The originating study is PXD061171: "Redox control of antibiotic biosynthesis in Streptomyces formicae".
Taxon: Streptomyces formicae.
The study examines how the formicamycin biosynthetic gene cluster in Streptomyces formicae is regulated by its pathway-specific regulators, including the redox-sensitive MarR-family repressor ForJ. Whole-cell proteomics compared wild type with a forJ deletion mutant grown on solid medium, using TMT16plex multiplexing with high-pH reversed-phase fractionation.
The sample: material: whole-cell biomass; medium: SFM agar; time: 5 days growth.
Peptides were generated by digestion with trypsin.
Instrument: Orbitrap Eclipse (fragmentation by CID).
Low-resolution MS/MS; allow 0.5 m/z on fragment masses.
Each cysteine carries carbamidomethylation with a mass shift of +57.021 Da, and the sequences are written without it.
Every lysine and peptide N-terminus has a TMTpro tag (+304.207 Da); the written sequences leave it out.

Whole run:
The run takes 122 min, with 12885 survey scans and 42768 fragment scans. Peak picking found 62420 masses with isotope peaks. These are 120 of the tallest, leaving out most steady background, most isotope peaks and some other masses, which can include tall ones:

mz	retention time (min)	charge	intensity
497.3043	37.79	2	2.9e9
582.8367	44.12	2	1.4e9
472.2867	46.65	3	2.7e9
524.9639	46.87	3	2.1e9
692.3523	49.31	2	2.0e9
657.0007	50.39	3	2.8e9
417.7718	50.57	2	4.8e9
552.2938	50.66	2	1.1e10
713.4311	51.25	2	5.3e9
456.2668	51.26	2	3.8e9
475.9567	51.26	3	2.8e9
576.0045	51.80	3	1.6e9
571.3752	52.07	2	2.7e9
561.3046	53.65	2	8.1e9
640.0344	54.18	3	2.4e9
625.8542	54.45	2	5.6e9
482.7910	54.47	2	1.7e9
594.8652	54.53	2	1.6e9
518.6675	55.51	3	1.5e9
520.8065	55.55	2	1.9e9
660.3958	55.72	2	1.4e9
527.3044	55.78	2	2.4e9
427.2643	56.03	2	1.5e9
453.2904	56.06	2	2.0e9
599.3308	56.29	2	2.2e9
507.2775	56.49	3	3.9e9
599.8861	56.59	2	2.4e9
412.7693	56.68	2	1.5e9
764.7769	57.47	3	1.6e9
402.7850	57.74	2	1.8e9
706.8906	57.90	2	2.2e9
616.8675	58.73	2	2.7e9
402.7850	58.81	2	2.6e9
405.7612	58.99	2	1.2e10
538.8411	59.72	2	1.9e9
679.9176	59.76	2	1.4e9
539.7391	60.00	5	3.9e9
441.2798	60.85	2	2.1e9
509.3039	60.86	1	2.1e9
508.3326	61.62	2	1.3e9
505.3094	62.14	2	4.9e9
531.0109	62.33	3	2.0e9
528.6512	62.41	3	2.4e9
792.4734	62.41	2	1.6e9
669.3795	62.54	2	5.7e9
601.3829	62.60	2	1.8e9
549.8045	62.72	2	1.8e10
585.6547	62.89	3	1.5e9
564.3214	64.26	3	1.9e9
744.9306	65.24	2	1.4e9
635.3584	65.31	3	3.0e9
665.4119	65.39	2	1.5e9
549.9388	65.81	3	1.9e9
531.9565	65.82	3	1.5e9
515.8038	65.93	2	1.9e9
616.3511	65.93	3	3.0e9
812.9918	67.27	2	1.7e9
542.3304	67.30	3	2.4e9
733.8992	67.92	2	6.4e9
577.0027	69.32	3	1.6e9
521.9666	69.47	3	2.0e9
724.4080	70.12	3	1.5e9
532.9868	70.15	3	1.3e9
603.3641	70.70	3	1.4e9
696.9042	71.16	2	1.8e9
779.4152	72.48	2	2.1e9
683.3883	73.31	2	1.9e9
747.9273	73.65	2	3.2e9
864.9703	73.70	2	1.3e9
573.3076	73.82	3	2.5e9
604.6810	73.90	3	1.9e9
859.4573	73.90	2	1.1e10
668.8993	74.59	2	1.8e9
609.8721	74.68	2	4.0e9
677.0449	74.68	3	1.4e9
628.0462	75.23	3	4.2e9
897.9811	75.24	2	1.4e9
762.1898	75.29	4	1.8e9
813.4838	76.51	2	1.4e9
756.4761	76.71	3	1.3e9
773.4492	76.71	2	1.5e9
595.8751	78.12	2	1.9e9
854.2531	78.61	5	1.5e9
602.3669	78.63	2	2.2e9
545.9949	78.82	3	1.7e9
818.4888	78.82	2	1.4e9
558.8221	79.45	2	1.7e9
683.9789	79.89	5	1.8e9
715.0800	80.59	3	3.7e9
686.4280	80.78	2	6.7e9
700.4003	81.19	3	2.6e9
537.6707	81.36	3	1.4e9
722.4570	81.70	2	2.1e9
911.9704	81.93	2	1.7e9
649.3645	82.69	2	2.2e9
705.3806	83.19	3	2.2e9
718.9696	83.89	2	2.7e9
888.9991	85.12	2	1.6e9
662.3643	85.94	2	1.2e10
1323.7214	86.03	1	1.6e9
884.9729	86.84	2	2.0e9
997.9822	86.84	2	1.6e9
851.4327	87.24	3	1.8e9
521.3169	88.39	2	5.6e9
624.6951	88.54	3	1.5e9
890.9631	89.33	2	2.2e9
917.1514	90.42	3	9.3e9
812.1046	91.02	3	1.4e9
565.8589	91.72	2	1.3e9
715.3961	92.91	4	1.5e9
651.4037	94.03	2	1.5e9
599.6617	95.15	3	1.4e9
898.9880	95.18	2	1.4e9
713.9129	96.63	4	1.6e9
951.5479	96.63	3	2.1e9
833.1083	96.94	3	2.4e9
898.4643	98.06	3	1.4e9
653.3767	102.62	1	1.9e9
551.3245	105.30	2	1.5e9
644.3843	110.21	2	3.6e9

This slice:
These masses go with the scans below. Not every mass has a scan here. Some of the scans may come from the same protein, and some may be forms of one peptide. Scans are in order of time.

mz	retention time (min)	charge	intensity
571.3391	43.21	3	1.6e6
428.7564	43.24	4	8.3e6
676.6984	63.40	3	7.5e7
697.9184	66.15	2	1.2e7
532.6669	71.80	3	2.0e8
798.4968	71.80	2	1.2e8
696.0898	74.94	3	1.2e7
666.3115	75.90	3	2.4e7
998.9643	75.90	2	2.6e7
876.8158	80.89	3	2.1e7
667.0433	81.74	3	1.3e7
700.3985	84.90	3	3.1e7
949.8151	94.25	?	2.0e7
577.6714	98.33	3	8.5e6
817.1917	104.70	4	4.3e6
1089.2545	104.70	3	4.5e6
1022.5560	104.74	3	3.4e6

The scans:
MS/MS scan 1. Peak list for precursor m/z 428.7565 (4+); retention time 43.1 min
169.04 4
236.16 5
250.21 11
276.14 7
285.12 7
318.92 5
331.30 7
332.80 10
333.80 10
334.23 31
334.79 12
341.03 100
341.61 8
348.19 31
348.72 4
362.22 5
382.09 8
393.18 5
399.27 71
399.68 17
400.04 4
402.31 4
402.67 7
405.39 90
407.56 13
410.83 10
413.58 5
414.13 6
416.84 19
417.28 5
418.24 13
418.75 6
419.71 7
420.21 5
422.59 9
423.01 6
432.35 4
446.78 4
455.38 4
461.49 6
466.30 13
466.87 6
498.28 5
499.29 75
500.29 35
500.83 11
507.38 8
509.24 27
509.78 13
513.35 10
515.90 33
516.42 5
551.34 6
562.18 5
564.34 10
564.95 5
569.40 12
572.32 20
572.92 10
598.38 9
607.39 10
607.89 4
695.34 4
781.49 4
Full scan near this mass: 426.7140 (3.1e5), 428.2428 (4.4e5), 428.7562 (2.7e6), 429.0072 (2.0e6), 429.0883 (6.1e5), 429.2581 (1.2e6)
Peptide candidates:
1. GHPVHVVLHTGVR (prob. 0.99)
Source protein: UTP--glucose-1-phosphate uridylyltransferase (KY5_0696c, A0A291Q2M0)
Matched peaks:
169.04 4 none
236.16 5 none
250.21 11 b2++
276.14 7 none
285.12 7 none
318.92 5 none
331.30 7 y3
332.80 10 y6-H2O++
333.80 10 none
334.23 31 a1
334.79 12 none
341.03 100 none
341.61 8 y6++
348.19 31 b4++
348.72 4 none
362.22 5 b1
382.09 8 none
393.18 5 none
399.27 71 none
399.68 17 none
400.04 4 none
402.31 4 none
402.67 7 none
405.39 90 y11+++
407.56 13 none
410.83 10 none
413.58 5 none
414.13 6 none
416.84 19 b5++
417.28 5 none
418.24 13 none
418.75 6 none
419.71 7 none
420.21 5 none
422.59 9 none
423.01 6 none
432.35 4 none
446.78 4 none
455.38 4 none
461.49 6 none
466.30 13 b6++
466.87 6 none
498.28 5 none
499.29 75 b2
500.29 35 none
500.83 11 none
507.38 8 none
509.24 27 y9++
509.78 13 none
513.35 10 none
515.90 33 b7++
516.42 5 none
551.34 6 y5-H2O
562.18 5 none
564.34 10 none
564.95 5 none
569.40 12 y5
572.32 20 b8++
572.92 10 none
598.38 9 y11-H2O++
607.39 10 y11++
607.89 4 none
695.34 4 b4
781.49 4 y7

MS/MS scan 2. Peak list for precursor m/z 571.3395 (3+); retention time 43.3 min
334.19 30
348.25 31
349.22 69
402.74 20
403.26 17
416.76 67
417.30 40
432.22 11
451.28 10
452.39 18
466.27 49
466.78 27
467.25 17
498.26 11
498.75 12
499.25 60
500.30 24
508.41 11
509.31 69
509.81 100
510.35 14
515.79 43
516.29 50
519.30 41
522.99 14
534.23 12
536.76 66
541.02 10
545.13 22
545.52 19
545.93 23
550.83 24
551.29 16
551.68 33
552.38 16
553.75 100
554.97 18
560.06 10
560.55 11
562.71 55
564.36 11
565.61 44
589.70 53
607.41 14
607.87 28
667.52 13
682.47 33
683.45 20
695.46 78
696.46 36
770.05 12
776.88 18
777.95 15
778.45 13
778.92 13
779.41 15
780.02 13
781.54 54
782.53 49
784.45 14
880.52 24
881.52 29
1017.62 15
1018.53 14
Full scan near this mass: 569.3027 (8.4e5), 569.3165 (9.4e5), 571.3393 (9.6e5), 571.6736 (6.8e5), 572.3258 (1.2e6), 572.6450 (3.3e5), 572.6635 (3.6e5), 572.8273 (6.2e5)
The same neutral mass as scan 1, at another charge and at about the same time. Shared peaks include that scan's b4, b4++, b5++, b6++, b7++, y7, y9++ and y11++.
Peptide candidates:
1. GHPVHVVLHTGVR (prob. 0.99)
Source protein: UTP--glucose-1-phosphate uridylyltransferase (KY5_0696c, A0A291Q2M0)
Matched peaks:
334.19 30 a1 or y9-H2O+++
348.25 31 b4++
349.22 69 none
402.74 20 none
403.26 17 none
416.76 67 b5++
417.30 40 none
432.22 11 y4
451.28 10 none
452.39 18 none
466.27 49 b6++
466.78 27 none
467.25 17 none
498.26 11 none
498.75 12 none
499.25 60 b2
500.30 24 b2 isotope
508.41 11 none
509.31 69 y9++
509.81 100 none
510.35 14 none
515.79 43 none
516.29 50 b7++
519.30 41 none
522.99 14 none
534.23 12 none
536.76 66 none
541.02 10 none
545.13 22 none
545.52 19 none
545.93 23 none
550.83 24 none
551.29 16 none
551.68 33 none
552.38 16 y5-NH3
553.75 100 none
554.97 18 none
560.06 10 none
560.55 11 none
562.71 55 none
564.36 11 none
565.61 44 parent-H2O+++
589.70 53 none
607.41 14 y11++
607.87 28 none
667.52 13 none
682.47 33 y6
683.45 20 none
695.46 78 b4
696.46 36 b4 isotope
770.05 12 none
776.88 18 none
777.95 15 none
778.45 13 none
778.92 13 none
779.41 15 none
780.02 13 none
781.54 54 y7
782.53 49 none
784.45 14 none
880.52 24 y8
881.52 29 none
1017.62 15 y9
1018.53 14 none

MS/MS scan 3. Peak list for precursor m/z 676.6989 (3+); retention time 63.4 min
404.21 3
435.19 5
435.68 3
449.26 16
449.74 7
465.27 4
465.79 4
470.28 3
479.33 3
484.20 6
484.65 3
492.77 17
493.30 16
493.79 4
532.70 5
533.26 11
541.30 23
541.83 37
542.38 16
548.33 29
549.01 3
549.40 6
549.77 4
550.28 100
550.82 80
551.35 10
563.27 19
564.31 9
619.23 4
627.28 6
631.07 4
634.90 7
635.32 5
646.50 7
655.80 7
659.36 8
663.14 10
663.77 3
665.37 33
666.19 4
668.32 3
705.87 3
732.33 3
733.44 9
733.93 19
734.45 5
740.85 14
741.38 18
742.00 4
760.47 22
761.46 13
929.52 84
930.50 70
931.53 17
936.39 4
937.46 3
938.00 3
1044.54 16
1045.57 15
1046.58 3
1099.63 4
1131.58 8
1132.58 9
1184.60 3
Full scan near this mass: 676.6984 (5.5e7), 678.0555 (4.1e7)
Peptide candidates:
1. VELNHSDPGVLPAGYR (prob. 0.99)
Source protein: Protein PhoH2 (KY5_5154, A0A291QEY8)
Matched peaks:
404.21 3 b1
435.19 5 none
435.68 3 none
449.26 16 b5++ or y4-NH3
449.74 7 none
465.27 4 y9++
465.79 4 none
470.28 3 none
479.33 3 none
484.20 6 none
484.65 3 none
492.77 17 b6++
493.30 16 none
493.79 4 none
532.70 5 none
533.26 11 b2
541.30 23 none
541.83 37 none
542.38 16 none
548.33 29 none
549.01 3 none
549.40 6 none
549.77 4 none
550.28 100 b7++
550.82 80 none
551.35 10 none
563.27 19 y5
564.31 9 y5 isotope
619.23 4 none
627.28 6 b9++
631.07 4 none
634.90 7 y12++
635.32 5 none
646.50 7 b3
655.80 7 none
659.36 8 y6-NH3
663.14 10 none
663.77 3 none
665.37 33 none
666.19 4 none
668.32 3 none
705.87 3 none
732.33 3 none
733.44 9 b11++
733.93 19 none
734.45 5 none
740.85 14 none
741.38 18 none
742.00 4 none
760.47 22 b4
761.46 13 b4 isotope
929.52 84 y9
930.50 70 none
931.53 17 none
936.39 4 none
937.46 3 none
938.00 3 none
1044.54 16 y10
1045.57 15 none
1046.58 3 none
1099.63 4 b7
1131.58 8 y11
1132.58 9 none
1184.60 3 none

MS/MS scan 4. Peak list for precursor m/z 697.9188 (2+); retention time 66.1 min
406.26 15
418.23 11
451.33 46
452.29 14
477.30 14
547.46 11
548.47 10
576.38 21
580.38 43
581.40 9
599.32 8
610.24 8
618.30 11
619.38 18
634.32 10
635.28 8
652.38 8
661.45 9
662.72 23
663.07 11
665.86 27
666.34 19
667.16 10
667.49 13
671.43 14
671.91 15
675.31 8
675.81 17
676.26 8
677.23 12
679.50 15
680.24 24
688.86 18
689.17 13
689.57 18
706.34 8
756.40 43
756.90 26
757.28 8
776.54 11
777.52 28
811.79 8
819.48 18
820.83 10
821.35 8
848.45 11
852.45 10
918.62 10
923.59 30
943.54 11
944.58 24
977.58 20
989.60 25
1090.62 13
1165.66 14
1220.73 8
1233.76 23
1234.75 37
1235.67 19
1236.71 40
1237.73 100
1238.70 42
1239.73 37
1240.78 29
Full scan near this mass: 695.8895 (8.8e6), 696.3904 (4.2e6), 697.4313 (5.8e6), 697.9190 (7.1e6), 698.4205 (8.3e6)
Peptide candidates:
1. TAVLYAPTVR (prob. 0.99)
Source protein: CDP-glycosylpolyol phosphate:glycosylpolyol glycosylpolyolphosphotransferase (KY5_3162c, A0A291Q8Q4)
Matched peaks:
406.26 15 b1
418.23 11 none
451.33 46 none
452.29 14 none
477.30 14 b2
547.46 11 none
548.47 10 none
576.38 21 b3
580.38 43 none
581.40 9 none
599.32 8 none
610.24 8 none
618.30 11 none
619.38 18 none
634.32 10 none
635.28 8 none
652.38 8 none
661.45 9 a4
662.72 23 none
663.07 11 none
665.86 27 none
666.34 19 none
667.16 10 none
667.49 13 none
671.43 14 b4-H2O
671.91 15 none
675.31 8 none
675.81 17 none
676.26 8 none
677.23 12 none
679.50 15 none
680.24 24 none
688.86 18 parent-H2O++
689.17 13 none
689.57 18 none
706.34 8 y6
756.40 43 none
756.90 26 none
757.28 8 none
776.54 11 none
777.52 28 none
811.79 8 none
819.48 18 y7
820.83 10 none
821.35 8 none
848.45 11 none
852.45 10 b5
918.62 10 y8
923.59 30 b6
943.54 11 none
944.58 24 none
977.58 20 none
989.60 25 y9
1090.62 13 none
1165.66 14 none
1220.73 8 b9
1233.76 23 none
1234.75 37 none
1235.67 19 none
1236.71 40 none
1237.73 100 none
1238.70 42 none
1239.73 37 none
1240.78 29 none

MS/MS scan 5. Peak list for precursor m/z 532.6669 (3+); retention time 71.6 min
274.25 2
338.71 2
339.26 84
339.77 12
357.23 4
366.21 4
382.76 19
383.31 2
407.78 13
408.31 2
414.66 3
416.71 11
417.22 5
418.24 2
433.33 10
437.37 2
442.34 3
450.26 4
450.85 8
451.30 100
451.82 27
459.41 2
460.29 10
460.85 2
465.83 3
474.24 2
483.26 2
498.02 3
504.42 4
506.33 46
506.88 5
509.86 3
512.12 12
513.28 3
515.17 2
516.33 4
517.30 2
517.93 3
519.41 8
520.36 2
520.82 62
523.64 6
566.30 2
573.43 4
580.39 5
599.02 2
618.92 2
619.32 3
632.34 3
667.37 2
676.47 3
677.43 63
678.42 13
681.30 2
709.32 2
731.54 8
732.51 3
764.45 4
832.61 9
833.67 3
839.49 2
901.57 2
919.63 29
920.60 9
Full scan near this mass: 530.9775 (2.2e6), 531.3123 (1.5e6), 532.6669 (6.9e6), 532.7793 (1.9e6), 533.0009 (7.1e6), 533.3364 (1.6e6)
Peptide candidates:
1. LITVTSPEK (prob. 0.99)
Source protein: UTP--glucose-1-phosphate uridylyltransferase (KY5_0696c, A0A291Q2M0)
Matched peaks:
274.25 2 none
338.71 2 none
339.26 84 y3++
339.77 12 none
357.23 4 none
366.21 4 none
382.76 19 y4++
383.31 2 none
407.78 13 b5-H2O++
408.31 2 none
414.66 3 none
416.71 11 b5++
417.22 5 none
418.24 2 none
433.33 10 y5++ or y1-H2O
437.37 2 none
442.34 3 none
450.26 4 none
450.85 8 none
451.30 100 y1
451.82 27 none
459.41 2 none
460.29 10 b6++
460.85 2 none
465.83 3 none
474.24 2 none
483.26 2 none
498.02 3 none
504.42 4 none
506.33 46 none
506.88 5 none
509.86 3 none
512.12 12 none
513.28 3 none
515.17 2 none
516.33 4 none
517.30 2 none
517.93 3 none
519.41 8 none
520.36 2 none
520.82 62 none
523.64 6 none
566.30 2 none
573.43 4 none
580.39 5 y2
599.02 2 none
618.92 2 none
619.32 3 none
632.34 3 none
667.37 2 none
676.47 3 none
677.43 63 y3
678.42 13 y3 isotope
681.30 2 none
709.32 2 none
731.54 8 b4
732.51 3 b4 isotope
764.45 4 y4
832.61 9 b5
833.67 3 b5 isotope
839.49 2 none
901.57 2 b6-H2O
919.63 29 b6
920.60 9 b6 isotope

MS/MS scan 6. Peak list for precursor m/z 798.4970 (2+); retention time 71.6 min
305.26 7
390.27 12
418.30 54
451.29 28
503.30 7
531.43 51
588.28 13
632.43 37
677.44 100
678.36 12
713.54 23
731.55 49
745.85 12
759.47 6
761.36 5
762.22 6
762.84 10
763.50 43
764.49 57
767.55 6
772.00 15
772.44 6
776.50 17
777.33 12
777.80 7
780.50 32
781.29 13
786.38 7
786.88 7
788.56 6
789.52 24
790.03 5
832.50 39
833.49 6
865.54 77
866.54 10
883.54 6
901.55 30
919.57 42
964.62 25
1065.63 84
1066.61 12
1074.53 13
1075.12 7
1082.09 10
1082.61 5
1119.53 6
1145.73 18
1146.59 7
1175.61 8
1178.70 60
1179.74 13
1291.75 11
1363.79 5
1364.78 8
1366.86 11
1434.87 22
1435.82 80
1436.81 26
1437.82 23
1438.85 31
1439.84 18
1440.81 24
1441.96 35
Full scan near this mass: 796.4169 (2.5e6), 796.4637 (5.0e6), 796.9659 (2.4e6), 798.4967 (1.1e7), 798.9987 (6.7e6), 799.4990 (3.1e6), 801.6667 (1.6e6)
The same neutral mass as scan 5, in a different charge state and at about the same time. Recurring here: that scan's b4, b5, b6, y1, y3 and y4.
Peptide candidates:
1. LITVTSPEK (prob. 0.99)
Source protein: UTP--glucose-1-phosphate uridylyltransferase (KY5_0696c, A0A291Q2M0)
Matched peaks:
305.26 7 none
390.27 12 a1
418.30 54 b1
451.29 28 y1
503.30 7 a2
531.43 51 b2
588.28 13 none
632.43 37 b3
677.44 100 y3
678.36 12 y3 isotope
713.54 23 b4-H2O
731.55 49 b4
745.85 12 none
759.47 6 none
761.36 5 none
762.22 6 none
762.84 10 none
763.50 43 none
764.49 57 y4
767.55 6 none
772.00 15 none
772.44 6 none
776.50 17 none
777.33 12 none
777.80 7 none
780.50 32 none
781.29 13 none
786.38 7 none
786.88 7 none
788.56 6 none
789.52 24 parent-H2O++
790.03 5 none
832.50 39 b5
833.49 6 b5 isotope
865.54 77 y5
866.54 10 y5 isotope
883.54 6 none
901.55 30 b6-H2O
919.57 42 b6
964.62 25 y6
1065.63 84 y7
1066.61 12 y7 isotope
1074.53 13 none
1075.12 7 none
1082.09 10 none
1082.61 5 none
1119.53 6 none
1145.73 18 b8
1146.59 7 b8 isotope
1175.61 8 none
1178.70 60 y8
1179.74 13 y8 isotope
1291.75 11 none
1363.79 5 none
1364.78 8 none
1366.86 11 none
1434.87 22 none
1435.82 80 none
1436.81 26 none
1437.82 23 none
1438.85 31 none
1439.84 18 none
1440.81 24 none
1441.96 35 none

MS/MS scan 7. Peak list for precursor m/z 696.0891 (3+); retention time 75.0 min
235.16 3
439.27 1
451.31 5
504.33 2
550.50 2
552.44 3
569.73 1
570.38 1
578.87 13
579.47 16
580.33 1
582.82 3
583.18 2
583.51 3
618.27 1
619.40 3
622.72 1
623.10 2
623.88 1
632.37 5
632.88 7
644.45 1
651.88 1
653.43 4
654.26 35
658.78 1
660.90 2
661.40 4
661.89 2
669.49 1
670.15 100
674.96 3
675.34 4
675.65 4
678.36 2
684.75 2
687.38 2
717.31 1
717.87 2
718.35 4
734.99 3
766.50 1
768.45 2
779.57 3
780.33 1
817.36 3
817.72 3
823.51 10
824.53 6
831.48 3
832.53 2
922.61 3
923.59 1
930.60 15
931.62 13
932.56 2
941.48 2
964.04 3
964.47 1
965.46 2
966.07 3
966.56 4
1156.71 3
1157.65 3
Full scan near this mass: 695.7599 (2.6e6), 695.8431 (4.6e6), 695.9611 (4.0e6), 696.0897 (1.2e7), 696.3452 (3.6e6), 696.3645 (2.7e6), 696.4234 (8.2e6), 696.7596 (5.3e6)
Peptide candidates:
1. AGADVLVPHVGLTTK (prob. 0.99)
Source protein: TIM-barrel signal transduction protein (KY5_0241c, A0A291Q0J3)
Matched peaks:
235.16 3 none
439.27 1 none
451.31 5 y1
504.33 2 none
550.50 2 none
552.44 3 y2
569.73 1 none
570.38 1 none
578.87 13 y8++
579.47 16 none
580.33 1 none
582.82 3 b9++
583.18 2 none
583.51 3 none
618.27 1 none
619.40 3 none
622.72 1 none
623.10 2 none
623.88 1 none
632.37 5 b10++
632.88 7 none
644.45 1 none
651.88 1 none
653.43 4 y3
654.26 35 none
658.78 1 none
660.90 2 b11++
661.40 4 none
661.89 2 none
669.49 1 none
670.15 100 none
674.96 3 none
675.34 4 none
675.65 4 none
678.36 2 none
684.75 2 none
687.38 2 none
717.31 1 none
717.87 2 none
718.35 4 b5
734.99 3 none
766.50 1 none
768.45 2 none
779.57 3 none
780.33 1 none
817.36 3 none
817.72 3 none
823.51 10 y5
824.53 6 y5 isotope
831.48 3 b6
832.53 2 b6 isotope
922.61 3 y6
923.59 1 y6 isotope
930.60 15 b7
931.62 13 none
932.56 2 none
941.48 2 none
964.04 3 none
964.47 1 none
965.46 2 none
966.07 3 none
966.56 4 none
1156.71 3 y8
1157.65 3 none

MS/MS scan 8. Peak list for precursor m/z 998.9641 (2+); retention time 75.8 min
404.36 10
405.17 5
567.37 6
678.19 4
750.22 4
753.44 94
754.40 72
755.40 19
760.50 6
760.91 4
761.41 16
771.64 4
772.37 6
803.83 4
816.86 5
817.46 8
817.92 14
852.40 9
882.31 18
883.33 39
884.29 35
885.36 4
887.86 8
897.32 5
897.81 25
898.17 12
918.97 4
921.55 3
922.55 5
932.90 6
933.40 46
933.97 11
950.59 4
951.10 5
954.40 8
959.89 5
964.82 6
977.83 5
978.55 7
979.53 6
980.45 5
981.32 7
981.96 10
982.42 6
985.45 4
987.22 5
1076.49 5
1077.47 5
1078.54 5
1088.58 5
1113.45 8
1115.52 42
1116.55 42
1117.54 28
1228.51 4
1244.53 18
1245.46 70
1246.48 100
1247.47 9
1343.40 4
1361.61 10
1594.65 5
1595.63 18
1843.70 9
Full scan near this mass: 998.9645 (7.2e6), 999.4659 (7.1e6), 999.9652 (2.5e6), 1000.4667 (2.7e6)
Peptide candidates:
1. VYADPAGHPFCLCAD (prob. 0.99)
Source protein: VOC domain-containing protein (KY5_3216c, A0A291Q9X0)
Matched peaks:
404.36 10 b1
405.17 5 none
567.37 6 b2
678.19 4 none
750.22 4 none
753.44 94 b4
754.40 72 none
755.40 19 none
760.50 6 none
760.91 4 none
761.41 16 none
771.64 4 none
772.37 6 none
803.83 4 none
816.86 5 none
817.46 8 none
817.92 14 none
852.40 9 none
882.31 18 y7
883.33 39 none
884.29 35 none
885.36 4 none
887.86 8 none
897.32 5 none
897.81 25 none
898.17 12 none
918.97 4 none
921.55 3 b6
922.55 5 none
932.90 6 none
933.40 46 none
933.97 11 none
950.59 4 a7
951.10 5 none
954.40 8 none
959.89 5 none
964.82 6 none
977.83 5 none
978.55 7 b7
979.53 6 none
980.45 5 none
981.32 7 none
981.96 10 none
982.42 6 none
985.45 4 none
987.22 5 none
1076.49 5 y9
1077.47 5 none
1078.54 5 none
1088.58 5 none
1113.45 8 none
1115.52 42 b8
1116.55 42 none
1117.54 28 none
1228.51 4 none
1244.53 18 y11
1245.46 70 none
1246.48 100 none
1247.47 9 none
1343.40 4 none
1361.61 10 none
1594.65 5 none
1595.63 18 none
1843.70 9 none

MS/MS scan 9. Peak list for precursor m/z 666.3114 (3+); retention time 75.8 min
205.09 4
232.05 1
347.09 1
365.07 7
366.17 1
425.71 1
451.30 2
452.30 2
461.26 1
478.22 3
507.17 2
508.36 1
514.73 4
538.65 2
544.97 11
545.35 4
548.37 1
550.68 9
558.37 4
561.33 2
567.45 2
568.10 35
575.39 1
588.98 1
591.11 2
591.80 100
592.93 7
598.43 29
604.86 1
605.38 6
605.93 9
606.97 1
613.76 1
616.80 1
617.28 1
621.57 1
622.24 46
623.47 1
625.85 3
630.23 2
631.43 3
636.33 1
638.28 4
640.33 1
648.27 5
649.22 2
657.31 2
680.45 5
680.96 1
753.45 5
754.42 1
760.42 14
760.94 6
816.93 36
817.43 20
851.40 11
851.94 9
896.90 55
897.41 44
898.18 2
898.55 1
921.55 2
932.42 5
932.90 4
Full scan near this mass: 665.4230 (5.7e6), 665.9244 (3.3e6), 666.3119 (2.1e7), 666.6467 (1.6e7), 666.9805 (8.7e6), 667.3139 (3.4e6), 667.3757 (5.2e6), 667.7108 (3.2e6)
Peptide candidates:
1. VYADPAGHPFCLCAD (prob. 0.99)
Source protein: VOC domain-containing protein (KY5_3216c, A0A291Q9X0)
Matched peaks:
205.09 4 y2
232.05 1 none
347.09 1 none
365.07 7 y3
366.17 1 y3 isotope
425.71 1 none
451.30 2 none
452.30 2 none
461.26 1 none
478.22 3 y4
507.17 2 none
508.36 1 none
514.73 4 none
538.65 2 none
544.97 11 none
545.35 4 none
548.37 1 none
550.68 9 none
558.37 4 b8++
561.33 2 none
567.45 2 none
568.10 35 none
575.39 1 none
588.98 1 none
591.11 2 none
591.80 100 none
592.93 7 none
598.43 29 none
604.86 1 none
605.38 6 none
605.93 9 none
606.97 1 none
613.76 1 none
616.80 1 none
617.28 1 none
621.57 1 none
622.24 46 none
623.47 1 none
625.85 3 none
630.23 2 none
631.43 3 none
636.33 1 none
638.28 4 none
640.33 1 none
648.27 5 none
649.22 2 none
657.31 2 none
680.45 5 none
680.96 1 none
753.45 5 b4
754.42 1 b4 isotope
760.42 14 b11++
760.94 6 none
816.93 36 b12++
817.43 20 none
851.40 11 none
851.94 9 none
896.90 55 b13++
897.41 44 none
898.18 2 none
898.55 1 none
921.55 2 none
932.42 5 b14++
932.90 4 none

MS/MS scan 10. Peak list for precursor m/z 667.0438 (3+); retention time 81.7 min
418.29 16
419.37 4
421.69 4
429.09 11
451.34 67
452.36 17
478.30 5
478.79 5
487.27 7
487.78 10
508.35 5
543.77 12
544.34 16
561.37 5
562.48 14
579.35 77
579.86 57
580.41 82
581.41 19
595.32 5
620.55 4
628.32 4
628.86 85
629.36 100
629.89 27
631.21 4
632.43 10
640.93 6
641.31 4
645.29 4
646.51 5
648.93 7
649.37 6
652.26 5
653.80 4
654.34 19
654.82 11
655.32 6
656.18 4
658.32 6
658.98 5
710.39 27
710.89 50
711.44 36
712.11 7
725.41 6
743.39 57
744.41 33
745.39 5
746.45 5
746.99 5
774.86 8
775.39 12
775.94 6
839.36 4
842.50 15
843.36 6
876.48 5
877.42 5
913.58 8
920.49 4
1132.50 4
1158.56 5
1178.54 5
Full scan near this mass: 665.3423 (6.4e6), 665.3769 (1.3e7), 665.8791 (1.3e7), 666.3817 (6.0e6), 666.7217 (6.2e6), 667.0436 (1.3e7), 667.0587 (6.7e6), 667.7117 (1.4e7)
Peptide candidates:
1. LPSCNPLAVYEK (prob. 0.99)
Source protein: CDP-glycosylpolyol phosphate:glycosylpolyol glycosylpolyolphosphotransferase (KY5_3162c, A0A291Q8Q4)
Matched peaks:
418.29 16 b1
419.37 4 b1 isotope
421.69 4 none
429.09 11 none
451.34 67 y1
452.36 17 y1 isotope
478.30 5 b6-H2O++
478.79 5 none
487.27 7 none
487.78 10 none
508.35 5 none
543.77 12 b7++
544.34 16 none
561.37 5 none
562.48 14 y7++
579.35 77 b8++
579.86 57 none
580.41 82 y2
581.41 19 y2 isotope
595.32 5 none
620.55 4 none
628.32 4 none
628.86 85 b9++
629.36 100 none
629.89 27 none
631.21 4 none
632.43 10 none
640.93 6 none
641.31 4 none
645.29 4 none
646.51 5 none
648.93 7 none
649.37 6 none
652.26 5 none
653.80 4 none
654.34 19 none
654.82 11 none
655.32 6 none
656.18 4 none
658.32 6 none
658.98 5 none
710.39 27 b10++
710.89 50 none
711.44 36 none
712.11 7 none
725.41 6 y3-H2O
743.39 57 y3
744.41 33 y3 isotope
745.39 5 none
746.45 5 none
746.99 5 none
774.86 8 none
775.39 12 b11++
775.94 6 none
839.36 4 none
842.50 15 y4
843.36 6 y4 isotope
876.48 5 b5
877.42 5 none
913.58 8 y5
920.49 4 none
1132.50 4 none
1158.56 5 none
1178.54 5 none

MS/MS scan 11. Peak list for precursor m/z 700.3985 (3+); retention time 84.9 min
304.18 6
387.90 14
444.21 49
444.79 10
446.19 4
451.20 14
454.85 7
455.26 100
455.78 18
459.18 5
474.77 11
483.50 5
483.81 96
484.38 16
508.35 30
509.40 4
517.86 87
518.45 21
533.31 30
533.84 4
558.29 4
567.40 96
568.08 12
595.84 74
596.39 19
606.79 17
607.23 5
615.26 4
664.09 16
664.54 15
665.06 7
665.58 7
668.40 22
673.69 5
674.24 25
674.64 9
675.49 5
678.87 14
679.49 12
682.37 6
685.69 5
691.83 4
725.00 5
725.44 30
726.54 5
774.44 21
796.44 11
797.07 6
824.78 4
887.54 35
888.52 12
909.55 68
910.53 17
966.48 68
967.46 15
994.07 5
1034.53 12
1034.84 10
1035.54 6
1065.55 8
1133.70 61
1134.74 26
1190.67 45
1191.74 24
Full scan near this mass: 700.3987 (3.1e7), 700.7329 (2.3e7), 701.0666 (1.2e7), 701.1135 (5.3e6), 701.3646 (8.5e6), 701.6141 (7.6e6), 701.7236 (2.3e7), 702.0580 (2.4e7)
Peptide candidates:
1. AGEIVIFVGPSGCGK (prob. 0.99)
Source protein: ABC-type quaternary amine transporter (KY5_3073, A0A291Q8P9)
Matched peaks:
304.18 6 none
387.90 14 b5++
444.21 49 none
444.79 10 none
446.19 4 none
451.20 14 y1
454.85 7 none
455.26 100 y6++
455.78 18 none
459.18 5 none
474.77 11 y7-H2O++
483.50 5 none
483.81 96 y7++
484.38 16 none
508.35 30 y2
509.40 4 y2 isotope
517.86 87 b7++
518.45 21 none
533.31 30 y8++
533.84 4 none
558.29 4 b8-H2O++
567.40 96 b8++
568.08 12 none
595.84 74 b9++
596.39 19 none
606.79 17 y9++
607.23 5 none
615.26 4 none
664.09 16 none
664.54 15 none
665.06 7 none
665.58 7 none
668.40 22 y3
673.69 5 none
674.24 25 none
674.64 9 none
675.49 5 none
678.87 14 b11-H2O++
679.49 12 none
682.37 6 none
685.69 5 none
691.83 4 none
725.00 5 none
725.44 30 y4
726.54 5 y4 isotope
774.44 21 b5
796.44 11 b13++
797.07 6 none
824.78 4 none
887.54 35 b6
888.52 12 b6 isotope
909.55 68 y6
910.53 17 y6 isotope
966.48 68 y7
967.46 15 y7 isotope
994.07 5 none
1034.53 12 b7
1034.84 10 none
1035.54 6 none
1065.55 8 y8
1133.70 61 b8
1134.74 26 b8 isotope
1190.67 45 b9
1191.74 24 b9 isotope

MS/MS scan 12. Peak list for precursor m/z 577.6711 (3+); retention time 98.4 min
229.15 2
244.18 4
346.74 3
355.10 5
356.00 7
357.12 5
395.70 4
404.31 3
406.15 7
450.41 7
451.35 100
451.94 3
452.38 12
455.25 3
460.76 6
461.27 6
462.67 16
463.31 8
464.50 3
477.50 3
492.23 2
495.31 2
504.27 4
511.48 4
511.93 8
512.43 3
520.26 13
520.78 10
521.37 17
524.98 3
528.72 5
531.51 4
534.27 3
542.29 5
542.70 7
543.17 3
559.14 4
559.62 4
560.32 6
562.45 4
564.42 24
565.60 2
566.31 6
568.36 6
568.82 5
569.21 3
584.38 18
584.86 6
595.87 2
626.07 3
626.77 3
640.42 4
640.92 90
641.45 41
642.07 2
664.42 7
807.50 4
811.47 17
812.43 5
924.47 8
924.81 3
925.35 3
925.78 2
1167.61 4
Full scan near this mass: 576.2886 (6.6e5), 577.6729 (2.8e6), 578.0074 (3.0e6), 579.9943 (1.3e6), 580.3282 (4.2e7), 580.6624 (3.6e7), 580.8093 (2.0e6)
Peptide candidates:
1. MDLFLDQLK (prob. 0.99)
Source protein: TIM-barrel signal transduction protein (KY5_0241c, A0A291Q0J3)
Matched peaks:
229.15 2 none
244.18 4 none
346.74 3 y3++
355.10 5 none
356.00 7 none
357.12 5 none
395.70 4 none
404.31 3 y4++
406.15 7 none
450.41 7 none
451.35 100 y1
451.94 3 none
452.38 12 none
455.25 3 none
460.76 6 none
461.27 6 none
462.67 16 b5++
463.31 8 none
464.50 3 none
477.50 3 none
492.23 2 none
495.31 2 none
504.27 4 none
511.48 4 none
511.93 8 none
512.43 3 none
520.26 13 b6++
520.78 10 none
521.37 17 none
524.98 3 none
528.72 5 none
531.51 4 none
534.27 3 none
542.29 5 none
542.70 7 none
543.17 3 none
559.14 4 none
559.62 4 none
560.32 6 none
562.45 4 none
564.42 24 y2
565.60 2 y2 isotope
566.31 6 none
568.36 6 none
568.82 5 none
569.21 3 none
584.38 18 b7++
584.86 6 none
595.87 2 none
626.07 3 none
626.77 3 none
640.42 4 none
640.92 90 b8++
641.45 41 none
642.07 2 none
664.42 7 b3
807.50 4 y4
811.47 17 b4
812.43 5 b4 isotope
924.47 8 b5
924.81 3 none
925.35 3 none
925.78 2 none
1167.61 4 b7

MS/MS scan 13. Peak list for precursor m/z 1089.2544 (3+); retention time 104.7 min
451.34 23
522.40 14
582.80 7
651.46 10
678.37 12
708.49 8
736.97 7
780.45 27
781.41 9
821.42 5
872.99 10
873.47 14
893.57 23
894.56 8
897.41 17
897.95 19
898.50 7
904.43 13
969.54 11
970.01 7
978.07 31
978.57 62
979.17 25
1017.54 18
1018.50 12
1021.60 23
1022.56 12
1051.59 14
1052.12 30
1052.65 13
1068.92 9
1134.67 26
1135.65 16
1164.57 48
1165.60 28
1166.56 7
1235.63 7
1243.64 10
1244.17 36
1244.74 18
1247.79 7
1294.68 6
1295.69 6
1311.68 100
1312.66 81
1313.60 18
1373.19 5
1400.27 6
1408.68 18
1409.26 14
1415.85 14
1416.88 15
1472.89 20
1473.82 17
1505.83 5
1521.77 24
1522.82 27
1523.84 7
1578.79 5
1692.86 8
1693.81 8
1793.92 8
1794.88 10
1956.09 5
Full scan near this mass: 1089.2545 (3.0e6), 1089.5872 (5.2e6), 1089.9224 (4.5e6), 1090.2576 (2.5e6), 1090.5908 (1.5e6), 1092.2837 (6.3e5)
Peptide candidates:
1. EEDPELFFPIGNTGPALLQIEEAK (prob. 0.99)
Source protein: Transcriptional regulator WhiB (whiB, A0ABY3WN47)
Matched peaks:
451.34 23 y1
522.40 14 y2
582.80 7 b7++
651.46 10 y3
678.37 12 b3
708.49 8 y10++
736.97 7 y11++
780.45 27 y4
781.41 9 y4 isotope
821.42 5 none
872.99 10 none
873.47 14 y14++
893.57 23 y5
894.56 8 y5 isotope
897.41 17 none
897.95 19 b13++
898.50 7 none
904.43 13 b5
969.54 11 y16-NH3++ or y16-H2O++
970.01 7 none
978.07 31 y16++
978.57 62 none
979.17 25 none
1017.54 18 b6
1018.50 12 b6 isotope
1021.60 23 y6
1022.56 12 y6 isotope
1051.59 14 y17++
1052.12 30 none
1052.65 13 none
1068.92 9 none
1134.67 26 y7
1135.65 16 y7 isotope
1164.57 48 b7
1165.60 28 b7 isotope
1166.56 7 none
1235.63 7 none
1243.64 10 b20++
1244.17 36 none
1244.74 18 none
1247.79 7 y8
1294.68 6 none
1295.69 6 none
1311.68 100 b8
1312.66 81 b8 isotope
1313.60 18 none
1373.19 5 b22++
1400.27 6 none
1408.68 18 b9
1409.26 14 none
1415.85 14 y10
1416.88 15 y23++
1472.89 20 y11
1473.82 17 y11 isotope
1505.83 5 none
1521.77 24 b10
1522.82 27 b10 isotope
1523.84 7 none
1578.79 5 b11
1692.86 8 b12
1693.81 8 b12 isotope
1793.92 8 b13
1794.88 10 b13 isotope
1956.09 5 none

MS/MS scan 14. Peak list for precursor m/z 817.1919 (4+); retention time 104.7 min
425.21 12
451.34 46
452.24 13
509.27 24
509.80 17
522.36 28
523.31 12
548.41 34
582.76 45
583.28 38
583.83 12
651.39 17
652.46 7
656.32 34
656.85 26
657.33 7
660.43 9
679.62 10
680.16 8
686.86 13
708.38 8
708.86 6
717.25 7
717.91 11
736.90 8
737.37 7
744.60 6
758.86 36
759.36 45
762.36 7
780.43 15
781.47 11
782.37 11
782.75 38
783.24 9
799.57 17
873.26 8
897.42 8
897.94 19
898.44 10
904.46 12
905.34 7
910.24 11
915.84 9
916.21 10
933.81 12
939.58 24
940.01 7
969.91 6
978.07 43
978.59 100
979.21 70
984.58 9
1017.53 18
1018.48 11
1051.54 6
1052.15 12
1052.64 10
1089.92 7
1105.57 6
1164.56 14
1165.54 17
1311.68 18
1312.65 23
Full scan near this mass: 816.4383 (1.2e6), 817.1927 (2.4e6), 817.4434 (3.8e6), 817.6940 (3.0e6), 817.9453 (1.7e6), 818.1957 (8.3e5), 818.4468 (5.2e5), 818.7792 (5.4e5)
The same neutral mass as scan 13, at another charge and at about the same time. The peaks in common include that scan's y2, y3, y4, y10++, y11++, y14++, y16++ and y17++.
Peptide candidates:
1. EEDPELFFPIGNTGPALLQIEEAK (prob. 0.90)
Source protein: Transcriptional regulator WhiB (whiB, A0ABY3WN47)
Matched peaks:
425.21 12 none
451.34 46 y1
452.24 13 y1 isotope
509.27 24 none
509.80 17 none
522.36 28 y2
523.31 12 y2 isotope
548.41 34 none
582.76 45 b7++
583.28 38 none
583.83 12 none
651.39 17 y3
652.46 7 y3 isotope
656.32 34 b8++
656.85 26 none
657.33 7 none
660.43 9 none
679.62 10 none
680.16 8 none
686.86 13 none
708.38 8 y10++
708.86 6 none
717.25 7 none
717.91 11 none
736.90 8 y11++
737.37 7 none
744.60 6 none
758.86 36 none
759.36 45 none
762.36 7 y4-H2O
780.43 15 y4
781.47 11 none
782.37 11 none
782.75 38 none
783.24 9 none
799.57 17 none
873.26 8 y14++
897.42 8 none
897.94 19 b13++
898.44 10 none
904.46 12 b5
905.34 7 b5 isotope
910.24 11 none
915.84 9 none
916.21 10 none
933.81 12 none
939.58 24 none
940.01 7 none
969.91 6 none
978.07 43 y16++
978.59 100 none
979.21 70 none
984.58 9 none
1017.53 18 b6
1018.48 11 b6 isotope
1051.54 6 y17++
1052.15 12 none
1052.64 10 none
1089.92 7 none
1105.57 6 none
1164.56 14 b7
1165.54 17 none
1311.68 18 b8
1312.65 23 none

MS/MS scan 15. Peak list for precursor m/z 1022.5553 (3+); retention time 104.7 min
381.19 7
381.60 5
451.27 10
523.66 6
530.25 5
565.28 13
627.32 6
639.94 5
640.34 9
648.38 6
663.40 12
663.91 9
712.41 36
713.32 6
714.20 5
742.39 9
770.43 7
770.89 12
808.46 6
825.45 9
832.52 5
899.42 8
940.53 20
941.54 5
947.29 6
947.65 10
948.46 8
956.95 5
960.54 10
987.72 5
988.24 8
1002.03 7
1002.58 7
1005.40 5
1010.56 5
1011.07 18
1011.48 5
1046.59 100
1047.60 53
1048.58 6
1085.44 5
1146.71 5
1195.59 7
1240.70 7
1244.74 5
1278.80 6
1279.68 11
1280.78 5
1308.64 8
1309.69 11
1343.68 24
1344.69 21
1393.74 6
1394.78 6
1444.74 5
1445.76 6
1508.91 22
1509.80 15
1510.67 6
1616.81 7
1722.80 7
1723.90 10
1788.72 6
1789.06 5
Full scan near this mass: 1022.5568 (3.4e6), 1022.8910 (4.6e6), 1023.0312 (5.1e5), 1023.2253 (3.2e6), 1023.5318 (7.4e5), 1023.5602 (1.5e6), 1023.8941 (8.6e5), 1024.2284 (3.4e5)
Peptide candidates:
1. DVEIADVPTVTIDDPLQDIFNK (prob. 0.99)
Source protein: ABC-type quaternary amine transporter (KY5_3073, A0A291Q8P9)
Matched peaks:
381.19 7 none
381.60 5 none
451.27 10 y1
523.66 6 none
530.25 5 none
565.28 13 y2
627.32 6 none
639.94 5 none
640.34 9 y8++
648.38 6 b3
663.40 12 none
663.91 9 none
712.41 36 y3
713.32 6 y3 isotope
714.20 5 none
742.39 9 none
770.43 7 b12-H2O++
770.89 12 none
808.46 6 y4-NH3
825.45 9 y4
832.52 5 b5
899.42 8 none
940.53 20 y5
941.54 5 y5 isotope
947.29 6 none
947.65 10 b6
948.46 8 none
956.95 5 none
960.54 10 none
987.72 5 none
988.24 8 none
1002.03 7 none
1002.58 7 none
1005.40 5 none
1010.56 5 y15++
1011.07 18 none
1011.48 5 none
1046.59 100 b7
1047.60 53 b7 isotope
1048.58 6 none
1085.44 5 none
1146.71 5 none
1195.59 7 none
1240.70 7 none
1244.74 5 b9
1278.80 6 y8
1279.68 11 none
1280.78 5 none
1308.64 8 none
1309.69 11 none
1343.68 24 b10
1344.69 21 b10 isotope
1393.74 6 y9
1394.78 6 y9 isotope
1444.74 5 b11
1445.76 6 none
1508.91 22 y10
1509.80 15 y10 isotope
1510.67 6 none
1616.81 7 none
1722.80 7 y12
1723.90 10 none
1788.72 6 none
1789.06 5 none

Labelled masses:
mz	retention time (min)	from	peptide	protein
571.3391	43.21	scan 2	GHPVHVVLHTGVR	UTP--glucose-1-phosphate uridylyltransferase (A0A291Q2M0)
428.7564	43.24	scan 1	GHPVHVVLHTGVR	UTP--glucose-1-phosphate uridylyltransferase (A0A291Q2M0)
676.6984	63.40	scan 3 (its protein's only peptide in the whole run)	VELNHSDPGVLPAGYR	Protein PhoH2 (A0A291QEY8) (rests on one peptide)
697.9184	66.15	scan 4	TAVLYAPTVR	CDP-glycosylpolyol phosphate:glycosylpolyol glycosylpolyolphosphotransferase (A0A291Q8Q4)
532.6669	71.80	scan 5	LITVTSPEK	UTP--glucose-1-phosphate uridylyltransferase (A0A291Q2M0)
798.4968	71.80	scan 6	LITVTSPEK	UTP--glucose-1-phosphate uridylyltransferase (A0A291Q2M0)
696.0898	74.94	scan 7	AGADVLVPHVGLTTK	TIM-barrel signal transduction protein (A0A291Q0J3)
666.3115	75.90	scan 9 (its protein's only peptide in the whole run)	VYADPAGHPFCLCAD	VOC domain-containing protein (A0A291Q9X0) (rests on one peptide)
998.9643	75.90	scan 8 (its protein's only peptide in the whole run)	VYADPAGHPFCLCAD	VOC domain-containing protein (A0A291Q9X0) (rests on one peptide)
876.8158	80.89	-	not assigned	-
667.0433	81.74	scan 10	LPSCNPLAVYEK	CDP-glycosylpolyol phosphate:glycosylpolyol glycosylpolyolphosphotransferase (A0A291Q8Q4)
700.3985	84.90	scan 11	AGEIVIFVGPSGCGK	ABC-type quaternary amine transporter (A0A291Q8P9)
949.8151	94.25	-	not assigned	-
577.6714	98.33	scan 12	MDLFLDQLK	TIM-barrel signal transduction protein (A0A291Q0J3)
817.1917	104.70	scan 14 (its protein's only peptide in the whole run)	EEDPELFFPIGNTGPALLQIEEAK	whiB (rests on one peptide)
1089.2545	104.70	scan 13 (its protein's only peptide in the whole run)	EEDPELFFPIGNTGPALLQIEEAK	whiB (rests on one peptide)
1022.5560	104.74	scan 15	DVEIADVPTVTIDDPLQDIFNK	ABC-type quaternary amine transporter (A0A291Q8P9)

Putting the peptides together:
- Scans 1, 2, 5 and 6: 2 peptides of UTP--glucose-1-phosphate uridylyltransferase (KY5_0696c, A0A291Q2M0). These scans cover residues 56-64 and 246-258 of its 303 residues.
- Scans 4 and 10: 2 peptides of CDP-glycosylpolyol phosphate:glycosylpolyol glycosylpolyolphosphotransferase (KY5_3162c, A0A291Q8Q4). These scans cover residues 371-382 and 541-550 of its 757 residues.
- Scans 7 and 12: 2 peptides of TIM-barrel signal transduction protein (KY5_0241c, A0A291Q0J3). These scans cover residues 100-108 and 172-186 of its 273 residues.
- Scans 11 and 15: 2 peptides of ABC-type quaternary amine transporter (KY5_3073, A0A291Q8P9). These scans cover residues 53-67 and 280-301 of its 428 residues.